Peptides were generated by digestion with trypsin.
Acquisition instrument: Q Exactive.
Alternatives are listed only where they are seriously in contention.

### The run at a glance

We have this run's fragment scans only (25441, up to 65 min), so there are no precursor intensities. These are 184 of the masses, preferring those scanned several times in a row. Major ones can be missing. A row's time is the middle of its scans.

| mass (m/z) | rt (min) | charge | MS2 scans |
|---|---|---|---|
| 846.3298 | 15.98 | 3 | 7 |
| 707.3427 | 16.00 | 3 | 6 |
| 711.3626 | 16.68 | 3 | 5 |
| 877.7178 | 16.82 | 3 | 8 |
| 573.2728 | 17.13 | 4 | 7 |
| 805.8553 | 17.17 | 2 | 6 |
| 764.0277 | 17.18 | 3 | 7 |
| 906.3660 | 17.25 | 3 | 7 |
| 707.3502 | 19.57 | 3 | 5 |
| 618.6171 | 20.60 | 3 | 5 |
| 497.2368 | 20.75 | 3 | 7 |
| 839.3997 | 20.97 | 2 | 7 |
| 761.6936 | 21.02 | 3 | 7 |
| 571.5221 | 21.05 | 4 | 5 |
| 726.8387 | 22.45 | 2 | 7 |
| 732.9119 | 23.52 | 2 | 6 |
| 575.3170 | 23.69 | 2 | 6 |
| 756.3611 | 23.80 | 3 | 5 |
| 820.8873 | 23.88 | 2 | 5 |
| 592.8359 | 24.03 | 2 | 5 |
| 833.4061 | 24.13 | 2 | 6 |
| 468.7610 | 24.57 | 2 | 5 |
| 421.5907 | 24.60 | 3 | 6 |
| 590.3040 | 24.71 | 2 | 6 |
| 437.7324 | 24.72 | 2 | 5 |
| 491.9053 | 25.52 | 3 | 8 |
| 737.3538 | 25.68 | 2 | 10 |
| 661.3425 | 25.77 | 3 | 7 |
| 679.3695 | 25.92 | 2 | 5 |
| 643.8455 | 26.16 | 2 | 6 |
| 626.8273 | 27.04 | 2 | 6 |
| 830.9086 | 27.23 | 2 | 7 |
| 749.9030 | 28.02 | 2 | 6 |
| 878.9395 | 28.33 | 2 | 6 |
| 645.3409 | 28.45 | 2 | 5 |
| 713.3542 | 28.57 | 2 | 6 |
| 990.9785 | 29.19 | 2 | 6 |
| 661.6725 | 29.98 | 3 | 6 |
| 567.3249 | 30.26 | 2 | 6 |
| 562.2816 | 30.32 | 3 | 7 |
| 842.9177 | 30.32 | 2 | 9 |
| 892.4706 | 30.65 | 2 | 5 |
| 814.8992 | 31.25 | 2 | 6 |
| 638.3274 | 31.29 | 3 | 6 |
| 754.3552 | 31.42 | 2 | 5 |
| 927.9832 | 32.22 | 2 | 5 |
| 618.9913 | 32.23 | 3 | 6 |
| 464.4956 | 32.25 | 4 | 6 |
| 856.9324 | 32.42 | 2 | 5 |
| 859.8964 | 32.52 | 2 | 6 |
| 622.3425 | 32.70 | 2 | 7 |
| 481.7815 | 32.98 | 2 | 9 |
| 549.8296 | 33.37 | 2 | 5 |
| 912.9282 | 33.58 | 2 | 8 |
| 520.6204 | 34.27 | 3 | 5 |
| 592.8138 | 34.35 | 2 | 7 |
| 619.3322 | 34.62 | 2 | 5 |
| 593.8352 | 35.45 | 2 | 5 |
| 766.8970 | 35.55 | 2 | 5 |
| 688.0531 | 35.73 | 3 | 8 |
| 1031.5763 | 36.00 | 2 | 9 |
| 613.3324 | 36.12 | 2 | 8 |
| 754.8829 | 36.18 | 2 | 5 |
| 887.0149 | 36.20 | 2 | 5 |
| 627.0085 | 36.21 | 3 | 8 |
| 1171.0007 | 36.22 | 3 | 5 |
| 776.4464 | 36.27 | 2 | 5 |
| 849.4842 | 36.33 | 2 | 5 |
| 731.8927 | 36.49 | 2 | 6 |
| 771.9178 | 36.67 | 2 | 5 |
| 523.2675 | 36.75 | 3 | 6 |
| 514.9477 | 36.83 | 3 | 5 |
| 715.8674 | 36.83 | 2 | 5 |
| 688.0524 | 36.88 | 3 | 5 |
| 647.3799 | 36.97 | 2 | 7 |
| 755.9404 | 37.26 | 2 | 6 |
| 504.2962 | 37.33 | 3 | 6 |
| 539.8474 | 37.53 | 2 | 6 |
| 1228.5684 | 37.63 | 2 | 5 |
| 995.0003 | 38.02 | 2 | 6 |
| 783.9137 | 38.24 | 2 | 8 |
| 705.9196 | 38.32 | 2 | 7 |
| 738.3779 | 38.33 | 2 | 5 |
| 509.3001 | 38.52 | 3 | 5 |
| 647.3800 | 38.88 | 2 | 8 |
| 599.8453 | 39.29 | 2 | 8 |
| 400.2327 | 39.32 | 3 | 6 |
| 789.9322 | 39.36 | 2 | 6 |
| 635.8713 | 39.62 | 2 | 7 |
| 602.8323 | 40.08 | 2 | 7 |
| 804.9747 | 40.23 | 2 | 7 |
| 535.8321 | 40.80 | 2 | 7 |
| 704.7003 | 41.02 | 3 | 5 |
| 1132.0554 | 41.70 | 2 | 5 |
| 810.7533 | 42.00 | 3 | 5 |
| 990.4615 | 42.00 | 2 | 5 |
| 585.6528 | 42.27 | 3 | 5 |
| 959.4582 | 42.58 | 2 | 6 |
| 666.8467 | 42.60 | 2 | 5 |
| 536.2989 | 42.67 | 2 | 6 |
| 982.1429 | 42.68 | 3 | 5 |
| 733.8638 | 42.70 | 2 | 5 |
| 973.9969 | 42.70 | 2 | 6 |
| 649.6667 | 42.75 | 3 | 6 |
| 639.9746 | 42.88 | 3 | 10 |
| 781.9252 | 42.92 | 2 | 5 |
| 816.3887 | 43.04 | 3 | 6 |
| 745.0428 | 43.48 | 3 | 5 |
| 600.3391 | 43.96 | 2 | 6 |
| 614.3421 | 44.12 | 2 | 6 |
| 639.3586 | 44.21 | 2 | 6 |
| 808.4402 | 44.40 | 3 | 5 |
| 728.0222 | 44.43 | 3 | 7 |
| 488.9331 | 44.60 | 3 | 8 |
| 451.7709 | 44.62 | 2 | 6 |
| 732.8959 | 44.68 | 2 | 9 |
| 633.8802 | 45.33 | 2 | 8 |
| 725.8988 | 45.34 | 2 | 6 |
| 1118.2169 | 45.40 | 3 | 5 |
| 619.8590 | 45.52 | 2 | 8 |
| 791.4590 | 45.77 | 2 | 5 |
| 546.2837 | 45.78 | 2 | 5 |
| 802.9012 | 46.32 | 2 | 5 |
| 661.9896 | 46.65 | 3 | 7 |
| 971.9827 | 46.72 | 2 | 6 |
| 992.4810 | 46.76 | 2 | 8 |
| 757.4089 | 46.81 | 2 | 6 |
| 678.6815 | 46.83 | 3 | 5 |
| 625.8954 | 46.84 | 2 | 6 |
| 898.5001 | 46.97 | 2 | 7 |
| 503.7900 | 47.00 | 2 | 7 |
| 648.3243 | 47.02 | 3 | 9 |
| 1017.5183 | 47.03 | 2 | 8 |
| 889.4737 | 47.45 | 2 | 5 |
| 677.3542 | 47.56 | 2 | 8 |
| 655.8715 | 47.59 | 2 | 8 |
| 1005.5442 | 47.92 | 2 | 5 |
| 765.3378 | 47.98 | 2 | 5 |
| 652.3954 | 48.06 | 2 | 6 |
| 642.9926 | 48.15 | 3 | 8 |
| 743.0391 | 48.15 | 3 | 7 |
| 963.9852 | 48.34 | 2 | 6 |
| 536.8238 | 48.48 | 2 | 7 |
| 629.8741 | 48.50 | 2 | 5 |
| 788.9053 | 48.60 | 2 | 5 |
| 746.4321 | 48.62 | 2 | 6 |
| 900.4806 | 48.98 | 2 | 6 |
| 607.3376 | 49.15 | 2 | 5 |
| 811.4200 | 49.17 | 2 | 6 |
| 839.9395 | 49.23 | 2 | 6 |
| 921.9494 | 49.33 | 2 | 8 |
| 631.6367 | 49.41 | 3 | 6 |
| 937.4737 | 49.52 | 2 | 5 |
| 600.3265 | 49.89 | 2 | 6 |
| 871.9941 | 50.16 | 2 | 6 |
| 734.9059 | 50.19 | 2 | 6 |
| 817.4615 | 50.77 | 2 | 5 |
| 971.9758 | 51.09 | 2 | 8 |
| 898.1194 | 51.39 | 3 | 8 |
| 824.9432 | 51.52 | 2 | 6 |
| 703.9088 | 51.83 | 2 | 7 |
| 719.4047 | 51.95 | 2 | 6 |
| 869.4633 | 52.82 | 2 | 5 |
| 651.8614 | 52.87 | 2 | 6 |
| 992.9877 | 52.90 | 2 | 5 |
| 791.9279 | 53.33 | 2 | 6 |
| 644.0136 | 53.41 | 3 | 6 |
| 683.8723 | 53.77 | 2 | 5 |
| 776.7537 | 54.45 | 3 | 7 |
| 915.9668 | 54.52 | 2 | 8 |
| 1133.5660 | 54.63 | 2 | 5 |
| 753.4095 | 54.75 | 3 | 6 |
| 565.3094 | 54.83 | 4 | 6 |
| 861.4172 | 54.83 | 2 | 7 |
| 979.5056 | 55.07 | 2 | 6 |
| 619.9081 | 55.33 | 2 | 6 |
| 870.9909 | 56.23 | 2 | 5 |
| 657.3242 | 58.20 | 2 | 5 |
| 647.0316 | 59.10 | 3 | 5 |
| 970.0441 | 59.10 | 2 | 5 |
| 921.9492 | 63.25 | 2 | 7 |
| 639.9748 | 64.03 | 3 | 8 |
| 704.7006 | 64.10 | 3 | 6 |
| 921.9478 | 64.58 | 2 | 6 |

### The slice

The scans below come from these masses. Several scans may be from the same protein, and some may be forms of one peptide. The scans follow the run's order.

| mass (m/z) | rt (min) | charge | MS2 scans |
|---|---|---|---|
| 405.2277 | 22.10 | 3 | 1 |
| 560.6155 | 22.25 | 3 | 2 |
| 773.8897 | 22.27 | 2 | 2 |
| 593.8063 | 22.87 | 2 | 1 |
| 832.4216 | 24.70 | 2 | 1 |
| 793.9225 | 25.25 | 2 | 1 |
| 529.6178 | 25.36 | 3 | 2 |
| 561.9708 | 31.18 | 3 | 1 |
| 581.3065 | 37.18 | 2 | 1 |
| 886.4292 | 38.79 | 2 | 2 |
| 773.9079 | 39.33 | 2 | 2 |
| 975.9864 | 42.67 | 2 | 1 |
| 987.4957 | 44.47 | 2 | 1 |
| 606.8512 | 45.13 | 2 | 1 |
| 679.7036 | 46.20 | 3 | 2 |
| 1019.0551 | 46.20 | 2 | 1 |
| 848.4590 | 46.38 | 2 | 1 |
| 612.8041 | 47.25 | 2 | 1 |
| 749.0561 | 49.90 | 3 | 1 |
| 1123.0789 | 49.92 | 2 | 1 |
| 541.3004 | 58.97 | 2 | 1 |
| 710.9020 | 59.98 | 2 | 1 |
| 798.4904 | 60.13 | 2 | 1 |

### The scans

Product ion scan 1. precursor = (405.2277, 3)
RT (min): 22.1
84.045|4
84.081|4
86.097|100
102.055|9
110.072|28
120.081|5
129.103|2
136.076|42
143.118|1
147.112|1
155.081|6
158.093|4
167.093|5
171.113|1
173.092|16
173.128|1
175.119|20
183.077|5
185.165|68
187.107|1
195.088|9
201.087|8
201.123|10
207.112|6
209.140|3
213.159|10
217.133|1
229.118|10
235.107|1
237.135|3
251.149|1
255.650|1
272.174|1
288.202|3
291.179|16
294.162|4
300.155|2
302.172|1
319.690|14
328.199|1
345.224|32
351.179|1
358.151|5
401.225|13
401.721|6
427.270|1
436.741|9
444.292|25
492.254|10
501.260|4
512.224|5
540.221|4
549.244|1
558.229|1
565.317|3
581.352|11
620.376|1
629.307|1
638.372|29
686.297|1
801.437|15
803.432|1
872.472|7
Fragment annotation: {"175.119": "y1", "288.202": "y2", "345.224": "y3", "444.292": "y4", "581.352": "y5", "291.179": "y5²⁺", "638.372": "y6", "319.690": "y6²⁺", "801.437": "y7", "401.225": "y7²⁺", "872.472": "y8", "436.741": "y8²⁺", "501.260": "y9²⁺", "213.159": "b2", "158.093": "y1-NH3", "328.199": "y3-NH3", "427.270": "y4-NH3", "492.254": "y9-H2O²⁺", "185.165": "a2", "143.118": "int. GI-CO", "167.093": "int. GH-CO", "171.113": "int. GI", "173.092": "int. EA-CO", "183.077": "int. EA-H2O", "195.088": "int. GH", "201.087": "int. EA", "201.123": "int. VE-CO", "207.112": "int. AY-CO", "209.140": "int. HV-CO", "229.118": "int. VE", "235.107": "int. AY", "237.135": "int. HV", "300.155": "int. VEA", "351.179": "int. GHVG", "358.151": "int. YGH", "84.045": "imm. E-H2O", "86.097": "imm. L/I", "102.055": "imm. E", "110.072": "imm. H", "136.076": "imm. Y"}
Likeliest peptide: LVEAYGHVGIR, probability 99%

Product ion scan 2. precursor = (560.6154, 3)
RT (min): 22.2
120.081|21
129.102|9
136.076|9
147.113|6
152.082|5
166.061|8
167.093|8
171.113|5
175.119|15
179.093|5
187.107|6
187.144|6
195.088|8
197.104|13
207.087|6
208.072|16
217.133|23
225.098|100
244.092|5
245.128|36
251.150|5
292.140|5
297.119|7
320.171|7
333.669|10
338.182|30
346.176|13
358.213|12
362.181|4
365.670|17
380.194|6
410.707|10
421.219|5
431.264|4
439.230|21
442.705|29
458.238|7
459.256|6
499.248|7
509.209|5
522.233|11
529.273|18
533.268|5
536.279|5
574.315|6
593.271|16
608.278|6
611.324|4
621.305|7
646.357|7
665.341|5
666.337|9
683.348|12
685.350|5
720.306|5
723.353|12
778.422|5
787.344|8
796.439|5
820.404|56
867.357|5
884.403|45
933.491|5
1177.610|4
Fragment annotation: {"175.119": "y1", "522.233": "y4", "593.271": "y5", "365.670": "y6²⁺", "787.344": "y7", "884.403": "y8", "442.705": "y8²⁺", "499.248": "y9²⁺", "621.305": "y11²⁺", "225.098": "b2", "338.182": "b3", "439.230": "b4", "536.279": "b5", "683.348": "b6", "796.439": "b7", "458.238": "y4-CH4SO", "529.273": "y5-CH4SO", "333.669": "y6-CH4SO²⁺", "723.353": "y7-CH4SO", "820.404": "y8-CH4SO", "410.707": "y8-CH4SO²⁺", "933.491": "y9-CH4SO", "1177.610": "y11-CH4SO", "207.087": "b2-H2O", "320.171": "b3-H2O", "421.219": "b4-H2O", "665.341": "b6-H2O", "778.422": "b7-H2O", "197.104": "a2", "167.093": "int. GH-CO", "195.088": "int. GH", "217.133": "int. PF-CO", "245.128": "int. PF", "251.150": "int. HL", "292.140": "int. PGH", "346.176": "int. TPF", "358.213": "int. PFL", "459.256": "int. LTPF", "120.081": "imm. F"}
Likeliest peptide: SHLTPFLPGHAAM[Oxidation]ER, probability 99%

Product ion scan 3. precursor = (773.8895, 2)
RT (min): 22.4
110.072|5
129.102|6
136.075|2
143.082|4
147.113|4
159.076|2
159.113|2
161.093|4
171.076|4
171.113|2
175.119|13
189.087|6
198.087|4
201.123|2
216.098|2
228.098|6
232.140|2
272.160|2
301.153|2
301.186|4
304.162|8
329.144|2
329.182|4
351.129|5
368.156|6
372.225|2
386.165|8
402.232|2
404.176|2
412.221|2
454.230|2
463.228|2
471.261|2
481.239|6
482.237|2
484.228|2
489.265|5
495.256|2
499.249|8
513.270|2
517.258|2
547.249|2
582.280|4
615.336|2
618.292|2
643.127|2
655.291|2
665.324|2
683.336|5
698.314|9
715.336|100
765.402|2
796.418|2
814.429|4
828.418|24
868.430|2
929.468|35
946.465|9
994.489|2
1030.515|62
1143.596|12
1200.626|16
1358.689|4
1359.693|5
Fragment annotation: {"175.119": "y1", "304.162": "y2", "547.249": "y4", "715.336": "y6", "828.418": "y7", "929.468": "y8", "1030.515": "y9", "1143.596": "y10", "1200.626": "y11", "1358.689": "y13", "189.087": "b2", "404.176": "b5", "517.258": "b6", "698.314": "y6-NH3", "171.076": "b2-H2O", "228.098": "b3-H2O", "329.144": "b4-H2O", "386.165": "b5-H2O", "499.249": "b6-H2O", "814.429": "b9-H2O", "161.093": "a2", "489.265": "a6", "159.076": "int. TG", "171.113": "int. GL", "198.087": "int. GTG-H2O", "216.098": "int. GTG", "272.160": "int. TGL", "329.182": "int. GTGL", "1359.693": "y13 isotope"}
Likeliest peptide: STGTGLTTLPANEER, probability 99%

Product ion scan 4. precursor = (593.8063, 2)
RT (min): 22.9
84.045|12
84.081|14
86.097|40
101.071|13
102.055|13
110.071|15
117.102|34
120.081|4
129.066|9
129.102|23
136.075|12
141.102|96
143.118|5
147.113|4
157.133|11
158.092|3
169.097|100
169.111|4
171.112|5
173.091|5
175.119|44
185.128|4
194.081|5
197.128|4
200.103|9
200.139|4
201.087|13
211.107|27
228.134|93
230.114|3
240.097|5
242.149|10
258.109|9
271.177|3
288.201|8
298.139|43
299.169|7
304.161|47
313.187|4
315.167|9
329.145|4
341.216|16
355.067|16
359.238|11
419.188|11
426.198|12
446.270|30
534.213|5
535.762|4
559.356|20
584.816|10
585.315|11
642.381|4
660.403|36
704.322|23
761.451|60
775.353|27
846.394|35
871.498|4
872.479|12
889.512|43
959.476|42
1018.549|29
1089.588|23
Fragment annotation: {"175.119": "y1", "304.161": "y2", "419.188": "y3", "534.213": "y4", "704.322": "y6", "775.353": "y7", "846.394": "y8", "959.476": "y9", "228.134": "b2", "341.216": "b3", "158.092": "y1-NH3", "535.762": "y10-NH3²⁺", "211.107": "b2-NH3", "200.139": "a2", "200.103": "int. AAG", "242.149": "int. AGI", "313.187": "int. QLA", "84.045": "imm. E-H2O", "86.097": "imm. L/I", "101.071": "imm. Q", "102.055": "imm. E"}
Likeliest peptide: VQLAAGIDDER, probability 99%

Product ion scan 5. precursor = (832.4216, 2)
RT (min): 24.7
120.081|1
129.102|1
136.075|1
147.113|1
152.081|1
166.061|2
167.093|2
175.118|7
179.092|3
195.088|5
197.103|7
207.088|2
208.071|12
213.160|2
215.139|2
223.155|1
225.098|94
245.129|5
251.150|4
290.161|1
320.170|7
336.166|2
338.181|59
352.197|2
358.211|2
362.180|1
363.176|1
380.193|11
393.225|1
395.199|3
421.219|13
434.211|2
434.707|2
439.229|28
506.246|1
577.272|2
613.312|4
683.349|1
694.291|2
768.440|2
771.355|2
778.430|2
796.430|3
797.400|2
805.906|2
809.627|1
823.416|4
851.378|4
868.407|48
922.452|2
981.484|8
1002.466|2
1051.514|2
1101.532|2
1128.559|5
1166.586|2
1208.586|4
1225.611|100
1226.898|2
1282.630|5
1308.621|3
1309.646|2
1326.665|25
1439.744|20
Against scan 2, the neutral mass is about 16.00 Da lighter. The peaks in common include scan 2's b2, b3, b4, b6, b7 and y1. Moved by the same mass, divided by the ion's charge: that scan's y5 to 577.272, y7 to 771.355, y8 to 868.407, y8²⁺ to 434.707, y11²⁺ to 613.312.
Fragment annotation: {"175.118": "y1", "577.272": "y5", "771.355": "y7", "868.407": "y8", "434.707": "y8²⁺", "981.484": "y9", "1128.559": "y10", "1225.611": "y11", "613.312": "y11²⁺", "1326.665": "y12", "1439.744": "y13", "225.098": "b2", "338.181": "b3", "439.229": "b4", "683.349": "b6", "796.430": "b7", "851.378": "y8-NH3", "1208.586": "y11-NH3", "207.088": "b2-H2O", "320.170": "b3-H2O", "421.219": "b4-H2O", "197.103": "a2", "768.440": "a7", "823.416": "p-H2O²⁺", "167.093": "int. GH-CO", "195.088": "int. GH", "215.139": "int. LT", "223.155": "int. HL-CO", "245.129": "int. PF", "251.150": "int. HL", "352.197": "int. HLT", "358.211": "int. PFL", "363.176": "int. PGHA", "434.211": "int. PGHAA", "120.081": "imm. F"}
Likeliest peptide: SHLTPFLPGHAAMER, probability 99%

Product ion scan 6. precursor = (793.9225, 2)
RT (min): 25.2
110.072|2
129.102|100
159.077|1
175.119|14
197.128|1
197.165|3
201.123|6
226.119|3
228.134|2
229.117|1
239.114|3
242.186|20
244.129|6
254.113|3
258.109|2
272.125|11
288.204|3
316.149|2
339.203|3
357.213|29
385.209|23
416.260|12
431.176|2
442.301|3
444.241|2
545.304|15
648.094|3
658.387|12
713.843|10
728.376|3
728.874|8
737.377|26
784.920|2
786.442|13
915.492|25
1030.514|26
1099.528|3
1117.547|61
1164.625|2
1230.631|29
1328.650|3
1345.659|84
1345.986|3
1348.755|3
Fragment annotation: {"175.119": "y1", "288.204": "y2", "416.260": "y3", "545.304": "y4", "658.387": "y5", "786.442": "y6", "915.492": "y7", "1030.514": "y8", "1117.547": "y9", "1230.631": "y10", "1345.659": "y11", "737.377": "y12²⁺", "242.186": "b2", "357.213": "b3", "385.209": "y6-NH3²⁺", "1099.528": "y9-H2O", "728.376": "y12-H2O²⁺", "728.874": "y12-NH3²⁺", "339.203": "b3-H2O", "784.920": "p-H2O²⁺", "201.123": "int. LS", "229.117": "int. DL", "244.129": "int. KD", "258.109": "int. EQ", "316.149": "int. DLS", "431.176": "int. DLSD", "444.241": "int. KDLS"}
Likeliest peptide: IKDLSDEQIEQLR, probability 99%

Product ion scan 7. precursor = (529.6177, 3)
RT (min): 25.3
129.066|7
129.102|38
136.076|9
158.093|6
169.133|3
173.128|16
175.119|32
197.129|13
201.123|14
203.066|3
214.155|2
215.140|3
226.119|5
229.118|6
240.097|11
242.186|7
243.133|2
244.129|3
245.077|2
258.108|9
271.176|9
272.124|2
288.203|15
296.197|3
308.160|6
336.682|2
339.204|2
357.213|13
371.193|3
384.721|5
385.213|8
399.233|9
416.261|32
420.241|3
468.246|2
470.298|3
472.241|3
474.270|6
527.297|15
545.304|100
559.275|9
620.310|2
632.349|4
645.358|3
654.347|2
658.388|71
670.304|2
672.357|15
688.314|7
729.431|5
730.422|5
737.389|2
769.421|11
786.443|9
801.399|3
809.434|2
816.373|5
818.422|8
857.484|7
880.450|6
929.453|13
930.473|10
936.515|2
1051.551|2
The same neutral mass as scan 6, in a different charge state and at about the same time. The peaks in common include that scan's b2, b3, y1, y2, y3, y4, y5 and y6.
Fragment annotation: {"175.119": "y1", "288.203": "y2", "416.261": "y3", "545.304": "y4", "658.388": "y5", "786.443": "y6", "559.275": "y9²⁺", "242.186": "b2", "357.213": "b3", "470.298": "b4", "672.357": "b6", "336.682": "b6²⁺", "801.399": "b7", "929.453": "b8", "158.093": "y1-NH3", "271.176": "y2-NH3", "399.233": "y3-NH3", "527.297": "y4-H2O", "769.421": "y6-NH3", "384.721": "y6-H2O²⁺", "385.213": "y6-NH3²⁺", "339.204": "b3-H2O", "654.347": "b6-H2O", "173.128": "int. LS-CO", "201.123": "int. LS", "203.066": "int. SD", "215.140": "int. IE-CO", "229.118": "int. DL", "240.097": "int. EQ-H2O", "243.133": "int. IE", "244.129": "int. KD", "245.077": "int. DE", "258.108": "int. EQ", "371.193": "int. EQI"}
Likeliest peptide: IKDLSDEQIEQLR, probability 98%

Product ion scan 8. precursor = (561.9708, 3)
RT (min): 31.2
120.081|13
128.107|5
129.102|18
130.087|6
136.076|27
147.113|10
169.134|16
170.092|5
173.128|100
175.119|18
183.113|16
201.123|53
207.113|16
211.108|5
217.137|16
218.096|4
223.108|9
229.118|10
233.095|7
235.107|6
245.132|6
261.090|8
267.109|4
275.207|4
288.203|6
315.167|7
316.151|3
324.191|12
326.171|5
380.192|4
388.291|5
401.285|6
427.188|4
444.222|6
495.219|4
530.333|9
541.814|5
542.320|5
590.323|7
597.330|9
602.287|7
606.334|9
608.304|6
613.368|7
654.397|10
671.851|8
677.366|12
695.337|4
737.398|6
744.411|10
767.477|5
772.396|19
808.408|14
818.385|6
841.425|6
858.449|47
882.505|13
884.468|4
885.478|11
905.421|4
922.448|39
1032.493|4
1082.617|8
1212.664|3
Fragment annotation: {"147.113": "y1", "275.207": "y2", "388.291": "y3", "654.397": "y5", "767.477": "y6", "882.505": "y7", "1082.617": "y9", "541.814": "y9²⁺", "606.334": "y10²⁺", "671.851": "y11²⁺", "229.118": "b2", "602.287": "b5", "129.102": "y1-H2O", "130.087": "y1-NH3", "597.330": "y10-H2O²⁺", "211.108": "b2-H2O", "324.191": "b3-H2O", "201.123": "a2", "316.151": "int. SID", "380.192": "int. IHE", "495.219": "int. DIHE", "542.320": "y9²⁺ isotope"}
Likeliest peptide: EVLMESIDIHELKK, probability 99%
Probably mixed in: TVNMM[Oxidation]ELIR, 2+, precursor 561.79. Ions: y1 175.119, y2 288.203, b3 315.167, y3 401.285, y4 530.333, y5 677.366, y6 808.408, y7 922.448

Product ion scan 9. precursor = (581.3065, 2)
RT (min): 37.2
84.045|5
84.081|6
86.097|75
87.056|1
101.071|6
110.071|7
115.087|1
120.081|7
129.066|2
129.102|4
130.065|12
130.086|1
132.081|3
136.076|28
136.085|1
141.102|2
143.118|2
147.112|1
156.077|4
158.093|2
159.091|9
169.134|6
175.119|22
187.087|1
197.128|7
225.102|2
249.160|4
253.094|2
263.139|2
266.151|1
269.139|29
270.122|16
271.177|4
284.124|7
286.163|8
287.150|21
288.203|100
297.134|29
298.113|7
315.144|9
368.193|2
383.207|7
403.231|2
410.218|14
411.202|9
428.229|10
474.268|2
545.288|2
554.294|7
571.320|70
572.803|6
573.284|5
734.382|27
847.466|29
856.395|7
Fragment annotation: {"175.119": "y1", "288.203": "y2", "403.231": "y3", "474.268": "y4", "571.320": "y5", "286.163": "y5²⁺", "734.382": "y6", "847.466": "y7", "315.144": "b2", "428.229": "b3", "158.093": "y1-NH3", "271.177": "y2-NH3", "554.294": "y5-NH3", "297.134": "b2-H2O", "410.218": "b3-H2O", "411.202": "b3-NH3", "573.284": "b4-H2O", "856.395": "b7-H2O", "101.071": "a1", "287.150": "a2", "284.124": "int. PAD", "84.045": "imm. Q-NH3", "86.097": "imm. L/I", "136.076": "imm. Y", "159.091": "imm. W"}
Likeliest peptide: QWLYPADLR, probability 99%

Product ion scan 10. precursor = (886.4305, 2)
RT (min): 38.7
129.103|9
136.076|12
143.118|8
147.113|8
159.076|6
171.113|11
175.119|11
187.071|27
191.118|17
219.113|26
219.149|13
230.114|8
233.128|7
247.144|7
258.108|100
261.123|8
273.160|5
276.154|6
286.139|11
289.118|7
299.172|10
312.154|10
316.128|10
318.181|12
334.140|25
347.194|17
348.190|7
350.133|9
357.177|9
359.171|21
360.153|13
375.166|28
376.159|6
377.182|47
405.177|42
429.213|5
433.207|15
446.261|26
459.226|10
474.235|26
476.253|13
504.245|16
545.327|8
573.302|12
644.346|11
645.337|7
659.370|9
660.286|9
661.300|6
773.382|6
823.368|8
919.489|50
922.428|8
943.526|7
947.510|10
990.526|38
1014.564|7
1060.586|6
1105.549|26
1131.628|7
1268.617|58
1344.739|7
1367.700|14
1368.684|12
Fragment annotation: {"147.113": "y1", "276.154": "y2", "347.194": "y3", "446.261": "y4", "545.327": "y5", "659.370": "y6", "919.489": "y8", "990.526": "y9", "1105.549": "y10", "1268.617": "y11", "187.071": "b2", "258.108": "b3", "405.177": "b4", "504.245": "b5", "129.103": "y1-H2O", "159.076": "a2", "230.114": "a3", "377.182": "a4", "476.253": "a5", "143.118": "int. VA-CO", "171.113": "int. VA", "191.118": "int. AF-CO", "219.113": "int. AF", "219.149": "int. FV-CO", "233.128": "int. PY-CO", "247.144": "int. FV", "261.123": "int. PY", "318.181": "int. AFV", "334.140": "int. DAF", "350.133": "int. YDA", "375.166": "int. PYN", "433.207": "int. DAFV", "474.235": "int. PYNV", "573.302": "int. PYNVV", "136.076": "imm. Y"}
Likeliest peptide: ADAFVYDAPYNVVAEK, probability 99%

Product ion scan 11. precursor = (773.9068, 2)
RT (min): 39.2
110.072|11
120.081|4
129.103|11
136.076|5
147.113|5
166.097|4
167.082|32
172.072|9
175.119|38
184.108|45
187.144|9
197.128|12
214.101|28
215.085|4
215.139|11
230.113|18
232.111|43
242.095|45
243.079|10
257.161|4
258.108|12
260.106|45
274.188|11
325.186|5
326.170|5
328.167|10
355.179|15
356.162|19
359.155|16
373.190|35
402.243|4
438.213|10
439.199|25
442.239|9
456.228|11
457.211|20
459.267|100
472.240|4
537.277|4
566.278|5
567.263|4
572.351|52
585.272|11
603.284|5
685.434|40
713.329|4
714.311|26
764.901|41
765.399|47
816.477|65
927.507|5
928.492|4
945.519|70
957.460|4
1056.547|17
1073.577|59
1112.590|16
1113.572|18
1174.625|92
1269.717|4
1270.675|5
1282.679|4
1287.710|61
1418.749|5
Fragment annotation: {"175.119": "y1", "274.188": "y2", "402.243": "y3", "459.267": "y4", "572.351": "y5", "685.434": "y6", "816.477": "y7", "945.519": "y8", "1073.577": "y9", "1174.625": "y10", "1287.710": "y11", "1418.749": "y12", "260.106": "b2", "373.190": "b3", "257.161": "y2-NH3", "442.239": "y4-NH3", "927.507": "y8-H2O", "928.492": "y8-NH3", "1056.547": "y9-NH3", "1270.675": "y11-NH3", "242.095": "b2-H2O", "243.079": "b2-NH3", "355.179": "b3-H2O", "356.162": "b3-NH3", "456.228": "b4-H2O", "457.211": "b4-NH3", "585.272": "b5-NH3", "713.329": "b6-H2O", "714.311": "b6-NH3", "957.460": "b8-H2O", "232.111": "a2", "764.901": "p-H2O²⁺", "765.399": "p-NH3²⁺", "187.144": "int. LT-CO", "197.128": "int. LT-H2O", "215.139": "int. LT", "230.113": "int. TQ", "258.108": "int. QE", "359.155": "int. TQE", "472.240": "int. LTQE"}
Likeliest peptide: QMLTQEMLIGQVR, probability 99%

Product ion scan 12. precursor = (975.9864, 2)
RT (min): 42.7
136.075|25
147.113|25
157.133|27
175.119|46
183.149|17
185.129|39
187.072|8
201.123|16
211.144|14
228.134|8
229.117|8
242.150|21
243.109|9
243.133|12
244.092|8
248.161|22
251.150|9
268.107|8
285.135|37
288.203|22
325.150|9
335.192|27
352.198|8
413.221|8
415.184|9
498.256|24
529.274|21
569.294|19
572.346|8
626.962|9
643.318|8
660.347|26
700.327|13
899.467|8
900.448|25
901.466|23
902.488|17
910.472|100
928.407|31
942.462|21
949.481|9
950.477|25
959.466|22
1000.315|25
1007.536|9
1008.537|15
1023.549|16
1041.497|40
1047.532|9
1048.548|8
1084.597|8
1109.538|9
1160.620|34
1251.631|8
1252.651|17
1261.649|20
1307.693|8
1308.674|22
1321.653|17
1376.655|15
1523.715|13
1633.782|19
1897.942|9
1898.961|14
Fragment annotation: {"147.113": "y1", "248.161": "y2", "335.192": "y3", "498.256": "y4", "569.294": "y5", "700.327": "y6", "910.472": "y8", "1023.549": "y9", "1160.620": "y10", "1261.649": "y11", "185.129": "b2", "415.184": "b4", "928.407": "b9", "1041.497": "b10", "1251.631": "b12", "1633.782": "y15-H2O", "157.133": "a2", "183.149": "int. IP-CO", "187.072": "int. DA", "201.123": "int. LD-CO", "211.144": "int. IP", "229.117": "int. LD", "244.092": "int. DAG", "251.150": "int. HI", "352.198": "int. THI", "413.221": "int. PIMA", "136.075": "imm. Y"}
Likeliest peptide: ALDDAGFTHIPIMAYSTK, probability 99%

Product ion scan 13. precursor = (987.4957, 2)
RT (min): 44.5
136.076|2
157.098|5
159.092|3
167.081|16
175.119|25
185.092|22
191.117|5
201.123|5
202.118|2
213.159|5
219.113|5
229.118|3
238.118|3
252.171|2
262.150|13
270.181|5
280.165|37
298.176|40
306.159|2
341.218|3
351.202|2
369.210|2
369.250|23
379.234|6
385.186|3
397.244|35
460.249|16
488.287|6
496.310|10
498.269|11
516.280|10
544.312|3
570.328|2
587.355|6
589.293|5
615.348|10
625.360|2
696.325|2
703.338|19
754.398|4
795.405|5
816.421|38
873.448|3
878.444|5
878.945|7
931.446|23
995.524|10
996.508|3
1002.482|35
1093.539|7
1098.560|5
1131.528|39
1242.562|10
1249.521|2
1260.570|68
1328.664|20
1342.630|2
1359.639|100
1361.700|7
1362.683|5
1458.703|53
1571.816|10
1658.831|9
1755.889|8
Fragment annotation: {"175.119": "y1", "460.249": "y4", "589.293": "y5", "703.338": "y6", "816.421": "y7", "931.446": "y8", "1002.482": "y9", "1131.528": "y10", "1260.570": "y11", "1359.639": "y12", "1458.703": "y13", "1658.831": "y15", "1755.889": "y16", "878.444": "y16²⁺", "219.113": "b2", "516.280": "b5", "615.348": "b6", "1242.562": "y11-H2O", "385.186": "b4-H2O", "498.269": "b5-H2O", "191.117": "a2", "488.287": "a5", "587.355": "a6", "157.098": "int. PS-CO", "167.081": "int. PS-H2O", "185.092": "int. PS", "201.123": "int. SL", "213.159": "int. LV", "229.118": "int. VE", "280.165": "int. PSL-H2O", "298.176": "int. PSL", "397.244": "int. PSLV", "496.310": "int. PSLVV", "625.360": "int. PSLVVE", "878.945": "y16²⁺ isotope"}
Likeliest peptide: FAPSLVVEEADINEGLDR, probability 99%

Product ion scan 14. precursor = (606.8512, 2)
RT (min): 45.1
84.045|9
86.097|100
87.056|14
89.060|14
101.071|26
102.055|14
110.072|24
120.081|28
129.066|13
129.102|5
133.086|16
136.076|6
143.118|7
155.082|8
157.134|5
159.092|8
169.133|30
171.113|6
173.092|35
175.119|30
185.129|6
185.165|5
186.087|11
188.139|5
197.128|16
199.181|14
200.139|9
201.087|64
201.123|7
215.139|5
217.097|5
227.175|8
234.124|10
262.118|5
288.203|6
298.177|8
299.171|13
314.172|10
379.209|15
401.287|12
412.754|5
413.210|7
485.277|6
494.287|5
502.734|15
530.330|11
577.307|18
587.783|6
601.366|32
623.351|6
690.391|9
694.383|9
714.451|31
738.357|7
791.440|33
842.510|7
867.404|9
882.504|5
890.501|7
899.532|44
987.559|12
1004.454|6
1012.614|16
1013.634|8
Fragment annotation: {"175.119": "y1", "288.203": "y2", "401.287": "y3", "899.532": "y8", "1012.614": "y9", "201.087": "b2", "314.172": "b3", "882.504": "y8-NH3", "173.092": "a2", "84.045": "imm. E-H2O", "86.097": "imm. L/I", "101.071": "imm. Q", "102.055": "imm. E"}
Likeliest peptide: AELDQLAALIR, probability 99%

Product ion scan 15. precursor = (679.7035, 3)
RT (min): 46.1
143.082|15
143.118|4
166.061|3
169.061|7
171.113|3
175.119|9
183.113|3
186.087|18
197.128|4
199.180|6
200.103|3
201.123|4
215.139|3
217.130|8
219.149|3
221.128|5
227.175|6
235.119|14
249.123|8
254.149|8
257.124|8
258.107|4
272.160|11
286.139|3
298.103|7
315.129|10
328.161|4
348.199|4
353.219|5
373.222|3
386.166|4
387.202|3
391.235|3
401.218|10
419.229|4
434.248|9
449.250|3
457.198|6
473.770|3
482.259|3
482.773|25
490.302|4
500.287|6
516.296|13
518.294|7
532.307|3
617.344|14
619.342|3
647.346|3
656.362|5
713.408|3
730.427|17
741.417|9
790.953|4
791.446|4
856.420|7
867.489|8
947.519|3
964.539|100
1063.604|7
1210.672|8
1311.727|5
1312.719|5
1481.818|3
Fragment annotation: none
Likeliest peptide: no peptide assigned

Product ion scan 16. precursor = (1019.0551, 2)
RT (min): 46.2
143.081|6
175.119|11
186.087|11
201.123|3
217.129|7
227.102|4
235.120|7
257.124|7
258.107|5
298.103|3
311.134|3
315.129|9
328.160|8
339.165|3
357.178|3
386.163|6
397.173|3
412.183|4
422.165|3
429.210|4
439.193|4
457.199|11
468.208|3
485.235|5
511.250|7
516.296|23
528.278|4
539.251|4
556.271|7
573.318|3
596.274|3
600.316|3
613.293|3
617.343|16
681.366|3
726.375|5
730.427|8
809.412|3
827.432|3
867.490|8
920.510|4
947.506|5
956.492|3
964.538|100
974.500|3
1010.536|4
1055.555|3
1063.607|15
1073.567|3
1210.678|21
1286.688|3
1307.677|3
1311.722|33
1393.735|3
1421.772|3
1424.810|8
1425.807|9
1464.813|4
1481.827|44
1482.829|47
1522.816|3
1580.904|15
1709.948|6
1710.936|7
Fragment annotation: none
Likeliest peptide: no confident match

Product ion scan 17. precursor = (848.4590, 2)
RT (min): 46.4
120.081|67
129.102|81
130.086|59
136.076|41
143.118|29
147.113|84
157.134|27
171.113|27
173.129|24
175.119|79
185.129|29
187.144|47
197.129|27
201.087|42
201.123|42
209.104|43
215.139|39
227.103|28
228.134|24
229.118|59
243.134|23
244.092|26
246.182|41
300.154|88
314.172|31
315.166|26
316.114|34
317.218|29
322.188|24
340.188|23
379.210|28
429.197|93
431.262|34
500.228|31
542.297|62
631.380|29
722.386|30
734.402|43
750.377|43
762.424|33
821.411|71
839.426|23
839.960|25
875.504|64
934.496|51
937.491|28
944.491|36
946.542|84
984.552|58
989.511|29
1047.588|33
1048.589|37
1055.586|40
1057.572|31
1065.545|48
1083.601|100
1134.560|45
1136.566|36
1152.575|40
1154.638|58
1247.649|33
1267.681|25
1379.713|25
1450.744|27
Fragment annotation: {"147.113": "y1", "246.182": "y2", "317.218": "y3", "431.262": "y4", "631.380": "y6", "762.424": "y7", "875.504": "y8", "946.542": "y9", "1083.601": "y10", "542.297": "y10²⁺", "1154.638": "y11", "734.402": "y14²⁺", "229.118": "b2", "300.154": "b3", "429.197": "b4", "750.377": "b7", "821.411": "b8", "934.496": "b9", "1065.545": "b10", "1152.575": "b11", "1379.713": "b13", "1450.744": "b14", "129.102": "y1-H2O", "130.086": "y1-NH3", "1134.560": "b11-H2O", "1247.649": "b12-H2O", "201.123": "a2", "722.386": "a7", "839.960": "p-NH3²⁺", "143.118": "int. AV-CO", "157.134": "int. LA-CO", "171.113": "int. AV", "185.129": "int. LA", "201.087": "int. AE", "209.104": "int. AH", "215.139": "int. EL-CO", "228.134": "int. IN", "243.134": "int. EL", "314.172": "int. AEL", "315.166": "int. SIN", "316.114": "int. DAE", "322.188": "int. LAH"}
Likeliest peptide: LDAELAHALMSINAVK, probability 99%

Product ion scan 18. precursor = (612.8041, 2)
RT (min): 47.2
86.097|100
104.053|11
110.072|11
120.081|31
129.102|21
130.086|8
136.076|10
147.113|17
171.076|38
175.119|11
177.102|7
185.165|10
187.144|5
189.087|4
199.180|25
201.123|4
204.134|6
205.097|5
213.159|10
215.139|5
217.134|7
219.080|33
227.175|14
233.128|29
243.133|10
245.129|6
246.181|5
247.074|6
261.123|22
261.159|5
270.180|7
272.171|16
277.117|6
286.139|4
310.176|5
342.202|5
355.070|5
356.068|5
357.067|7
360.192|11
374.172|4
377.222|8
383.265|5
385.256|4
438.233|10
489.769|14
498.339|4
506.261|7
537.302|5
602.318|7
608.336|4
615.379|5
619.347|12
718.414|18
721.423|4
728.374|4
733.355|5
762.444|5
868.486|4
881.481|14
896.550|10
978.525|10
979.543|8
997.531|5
Fragment annotation: {"147.113": "y1", "246.181": "y2", "377.222": "y3", "506.261": "y4", "619.347": "y5", "310.176": "y5²⁺", "718.414": "y6", "881.481": "y7", "978.525": "y8", "489.769": "y8²⁺", "247.074": "b2", "129.102": "y1-H2O", "130.086": "y1-NH3", "360.192": "y3-NH3", "602.318": "y5-NH3", "219.080": "a2", "185.165": "int. VL-CO", "213.159": "int. VL", "215.139": "int. LE-CO", "233.128": "int. PY-CO", "243.133": "int. LE", "261.123": "int. PY", "342.202": "int. VLE", "374.172": "int. LEM", "733.355": "int. PYVLEM", "86.097": "imm. L/I", "104.053": "imm. M", "136.076": "imm. Y"}
Likeliest peptide: DMPYVLEMVK, probability 99%

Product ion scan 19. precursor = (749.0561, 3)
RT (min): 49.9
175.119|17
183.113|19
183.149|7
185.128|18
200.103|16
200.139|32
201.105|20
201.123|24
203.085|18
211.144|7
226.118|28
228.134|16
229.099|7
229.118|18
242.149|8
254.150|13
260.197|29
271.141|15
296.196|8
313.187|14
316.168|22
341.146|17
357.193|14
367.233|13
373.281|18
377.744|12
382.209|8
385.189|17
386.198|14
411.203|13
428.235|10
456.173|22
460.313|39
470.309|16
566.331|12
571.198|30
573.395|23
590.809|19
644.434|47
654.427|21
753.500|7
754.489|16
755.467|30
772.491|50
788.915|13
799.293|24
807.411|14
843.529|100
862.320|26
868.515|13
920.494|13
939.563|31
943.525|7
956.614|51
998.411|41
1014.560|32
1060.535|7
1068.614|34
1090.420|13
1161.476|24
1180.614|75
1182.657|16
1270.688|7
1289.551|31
Fragment annotation: {"260.197": "y2", "373.281": "y3", "460.313": "y4", "573.395": "y5", "644.434": "y6", "772.491": "y7", "843.529": "y8", "956.614": "y9", "200.139": "b2", "428.235": "b4", "1289.551": "b11", "754.489": "y7-H2O", "755.467": "y7-NH3", "377.744": "y7-H2O²⁺", "183.113": "b2-NH3", "411.203": "b4-NH3", "185.128": "int. LA", "200.103": "int. AQ", "201.105": "int. PM-CO", "201.123": "int. LS", "226.118": "int. PQ", "229.099": "int. PM", "242.149": "int. QL", "271.141": "int. AQA", "313.187": "int. QLA", "341.146": "int. PQD", "357.193": "int. KPM", "456.173": "int. PQDD", "571.198": "int. PQDDD"}
Likeliest peptide: AKPMPQDDDYQLAQALSLLK, probability 99%
Probably mixed in: MALLEADVALPVVR, 2+, precursor 748.93. Ions: y1 175.119, b2 203.085, b3 316.168, y4 470.309, y6 654.427, y7 753.500, y9 939.563

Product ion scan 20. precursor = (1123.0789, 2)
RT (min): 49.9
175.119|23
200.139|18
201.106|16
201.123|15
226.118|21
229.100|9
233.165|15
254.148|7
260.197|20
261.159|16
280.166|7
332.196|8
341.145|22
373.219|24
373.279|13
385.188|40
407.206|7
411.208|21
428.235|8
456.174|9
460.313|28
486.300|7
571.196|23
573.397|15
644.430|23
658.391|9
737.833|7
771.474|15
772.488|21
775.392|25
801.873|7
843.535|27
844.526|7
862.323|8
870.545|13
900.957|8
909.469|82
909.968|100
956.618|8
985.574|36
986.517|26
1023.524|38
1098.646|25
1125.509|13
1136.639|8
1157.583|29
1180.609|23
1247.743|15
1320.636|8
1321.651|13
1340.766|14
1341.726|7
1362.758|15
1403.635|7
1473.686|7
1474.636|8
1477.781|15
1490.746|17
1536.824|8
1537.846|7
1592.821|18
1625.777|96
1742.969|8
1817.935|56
The same neutral mass as scan 19, in a different charge state and at about the same time. Shared peaks include scan 19's y2, y3, y4, y5, y6, y7, y8 and y9.
Fragment annotation: {"260.197": "y2", "373.279": "y3", "460.313": "y4", "573.397": "y5", "644.430": "y6", "772.488": "y7", "843.535": "y8", "956.618": "y9", "1247.743": "y11", "1362.758": "y12", "1477.781": "y13", "1592.821": "y14", "1817.935": "y16", "909.469": "y16²⁺", "1023.524": "y18²⁺", "200.139": "b2", "428.235": "b4", "1473.686": "b13", "900.957": "y16-NH3²⁺", "280.166": "b3-NH3", "411.208": "b4-NH3", "341.145": "int. PQD", "456.174": "int. PQDD", "571.196": "int. PQDDD", "909.968": "y16²⁺ isotope"}
Likeliest peptide: AKPMPQDDDYQLAQALSLLK, probability 99%

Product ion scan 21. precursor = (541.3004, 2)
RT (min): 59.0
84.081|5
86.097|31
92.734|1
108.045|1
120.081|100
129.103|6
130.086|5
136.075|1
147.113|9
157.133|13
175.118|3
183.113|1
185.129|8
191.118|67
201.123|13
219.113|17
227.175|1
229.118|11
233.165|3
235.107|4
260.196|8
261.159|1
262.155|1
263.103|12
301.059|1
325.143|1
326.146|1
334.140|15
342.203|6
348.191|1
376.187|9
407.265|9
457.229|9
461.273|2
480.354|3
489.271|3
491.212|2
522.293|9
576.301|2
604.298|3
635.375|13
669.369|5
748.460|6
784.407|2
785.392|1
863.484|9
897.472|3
Fragment annotation: {"147.113": "y1", "260.196": "y2", "407.265": "y3", "522.293": "y4", "635.375": "y5", "748.460": "y6", "863.484": "y7", "219.113": "b2", "334.140": "b3", "129.103": "y1-H2O", "130.086": "y1-NH3", "191.118": "a2", "201.123": "int. DI-CO", "227.175": "int. IL", "229.118": "int. DI", "233.165": "int. FL-CO", "235.107": "int. FD-CO", "261.159": "int. FL", "263.103": "int. FD", "342.203": "int. DIL", "376.187": "int. FDI", "457.229": "int. DILD", "489.271": "int. FDIL", "84.081": "imm. K-NH3", "86.097": "imm. L/I", "120.081": "imm. F"}
Likeliest peptide: AFDILDFLK, probability 99%

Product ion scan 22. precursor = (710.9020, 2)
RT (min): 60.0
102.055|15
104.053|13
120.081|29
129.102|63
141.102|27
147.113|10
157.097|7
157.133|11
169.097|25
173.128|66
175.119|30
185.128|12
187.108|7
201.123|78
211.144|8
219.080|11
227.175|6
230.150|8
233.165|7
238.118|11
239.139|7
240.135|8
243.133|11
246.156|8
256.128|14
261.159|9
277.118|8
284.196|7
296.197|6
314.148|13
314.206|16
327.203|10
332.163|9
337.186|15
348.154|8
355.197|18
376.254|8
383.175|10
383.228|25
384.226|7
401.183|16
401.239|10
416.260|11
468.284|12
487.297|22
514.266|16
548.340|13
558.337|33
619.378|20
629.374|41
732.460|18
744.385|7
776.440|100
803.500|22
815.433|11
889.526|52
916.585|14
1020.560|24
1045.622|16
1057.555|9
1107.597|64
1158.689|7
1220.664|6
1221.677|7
Fragment annotation: {"175.119": "y1", "246.156": "y2", "416.260": "y4", "487.297": "y5", "558.337": "y6", "629.374": "y7", "776.440": "y8", "889.526": "y9", "1020.560": "y10", "1107.597": "y11", "1220.664": "y12", "201.123": "b2", "314.206": "b3", "401.239": "b4", "296.197": "b3-H2O", "383.228": "b4-H2O", "514.266": "b5-H2O", "173.128": "a2", "219.080": "int. SM", "227.175": "int. LI", "233.165": "int. IF-CO", "261.159": "int. IF", "332.163": "int. ISM", "104.053": "imm. M", "120.081": "imm. F", "1221.677": "y12 isotope"}
Likeliest peptide: SLISMIFAAAAVAR, probability 99%

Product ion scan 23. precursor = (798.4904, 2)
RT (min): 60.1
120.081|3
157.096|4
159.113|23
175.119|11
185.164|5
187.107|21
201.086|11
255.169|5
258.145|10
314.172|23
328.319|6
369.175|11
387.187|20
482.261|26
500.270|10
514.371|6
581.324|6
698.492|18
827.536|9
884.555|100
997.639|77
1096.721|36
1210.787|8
Fragment annotation: {"175.119": "y1", "514.371": "y4", "698.492": "y6", "827.536": "y7", "884.555": "y8", "997.639": "y9", "187.107": "b2", "258.145": "b3", "387.187": "b4", "500.270": "b5", "369.175": "b4-H2O", "482.261": "b5-H2O", "581.324": "b6-H2O", "159.113": "a2", "201.086": "int. AE", "314.172": "int. AEL"}
Likeliest peptide: SVAELVLGEAILLLR, probability 99%

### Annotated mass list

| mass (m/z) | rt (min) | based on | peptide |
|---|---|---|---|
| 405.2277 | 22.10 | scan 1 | LVEAYGHVGIR |
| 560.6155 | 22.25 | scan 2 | SHLTPFLPGHAAM[Oxidation]ER |
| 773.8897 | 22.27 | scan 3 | STGTGLTTLPANEER |
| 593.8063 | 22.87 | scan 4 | VQLAAGIDDER |
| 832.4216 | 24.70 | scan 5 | SHLTPFLPGHAAMER |
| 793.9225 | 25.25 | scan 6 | IKDLSDEQIEQLR |
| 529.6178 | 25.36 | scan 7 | IKDLSDEQIEQLR |
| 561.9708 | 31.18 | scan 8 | EVLMESIDIHELKK |
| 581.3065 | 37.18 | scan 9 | QWLYPADLR |
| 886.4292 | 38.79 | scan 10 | ADAFVYDAPYNVVAEK |
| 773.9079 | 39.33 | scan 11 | QMLTQEMLIGQVR |
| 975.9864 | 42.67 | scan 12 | ALDDAGFTHIPIMAYSTK |
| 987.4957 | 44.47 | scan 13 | FAPSLVVEEADINEGLDR |
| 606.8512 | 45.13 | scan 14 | AELDQLAALIR |
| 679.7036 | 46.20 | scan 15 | unlabelled |
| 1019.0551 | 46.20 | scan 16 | unlabelled |
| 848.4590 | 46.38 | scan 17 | LDAELAHALMSINAVK |
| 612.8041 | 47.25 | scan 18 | DMPYVLEMVK |
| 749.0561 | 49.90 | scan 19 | AKPMPQDDDYQLAQALSLLK |
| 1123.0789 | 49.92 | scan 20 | AKPMPQDDDYQLAQALSLLK |
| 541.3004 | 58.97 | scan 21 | AFDILDFLK |
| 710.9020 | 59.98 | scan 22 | SLISMIFAAAAVAR |
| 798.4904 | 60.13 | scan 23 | SVAELVLGEAILLLR |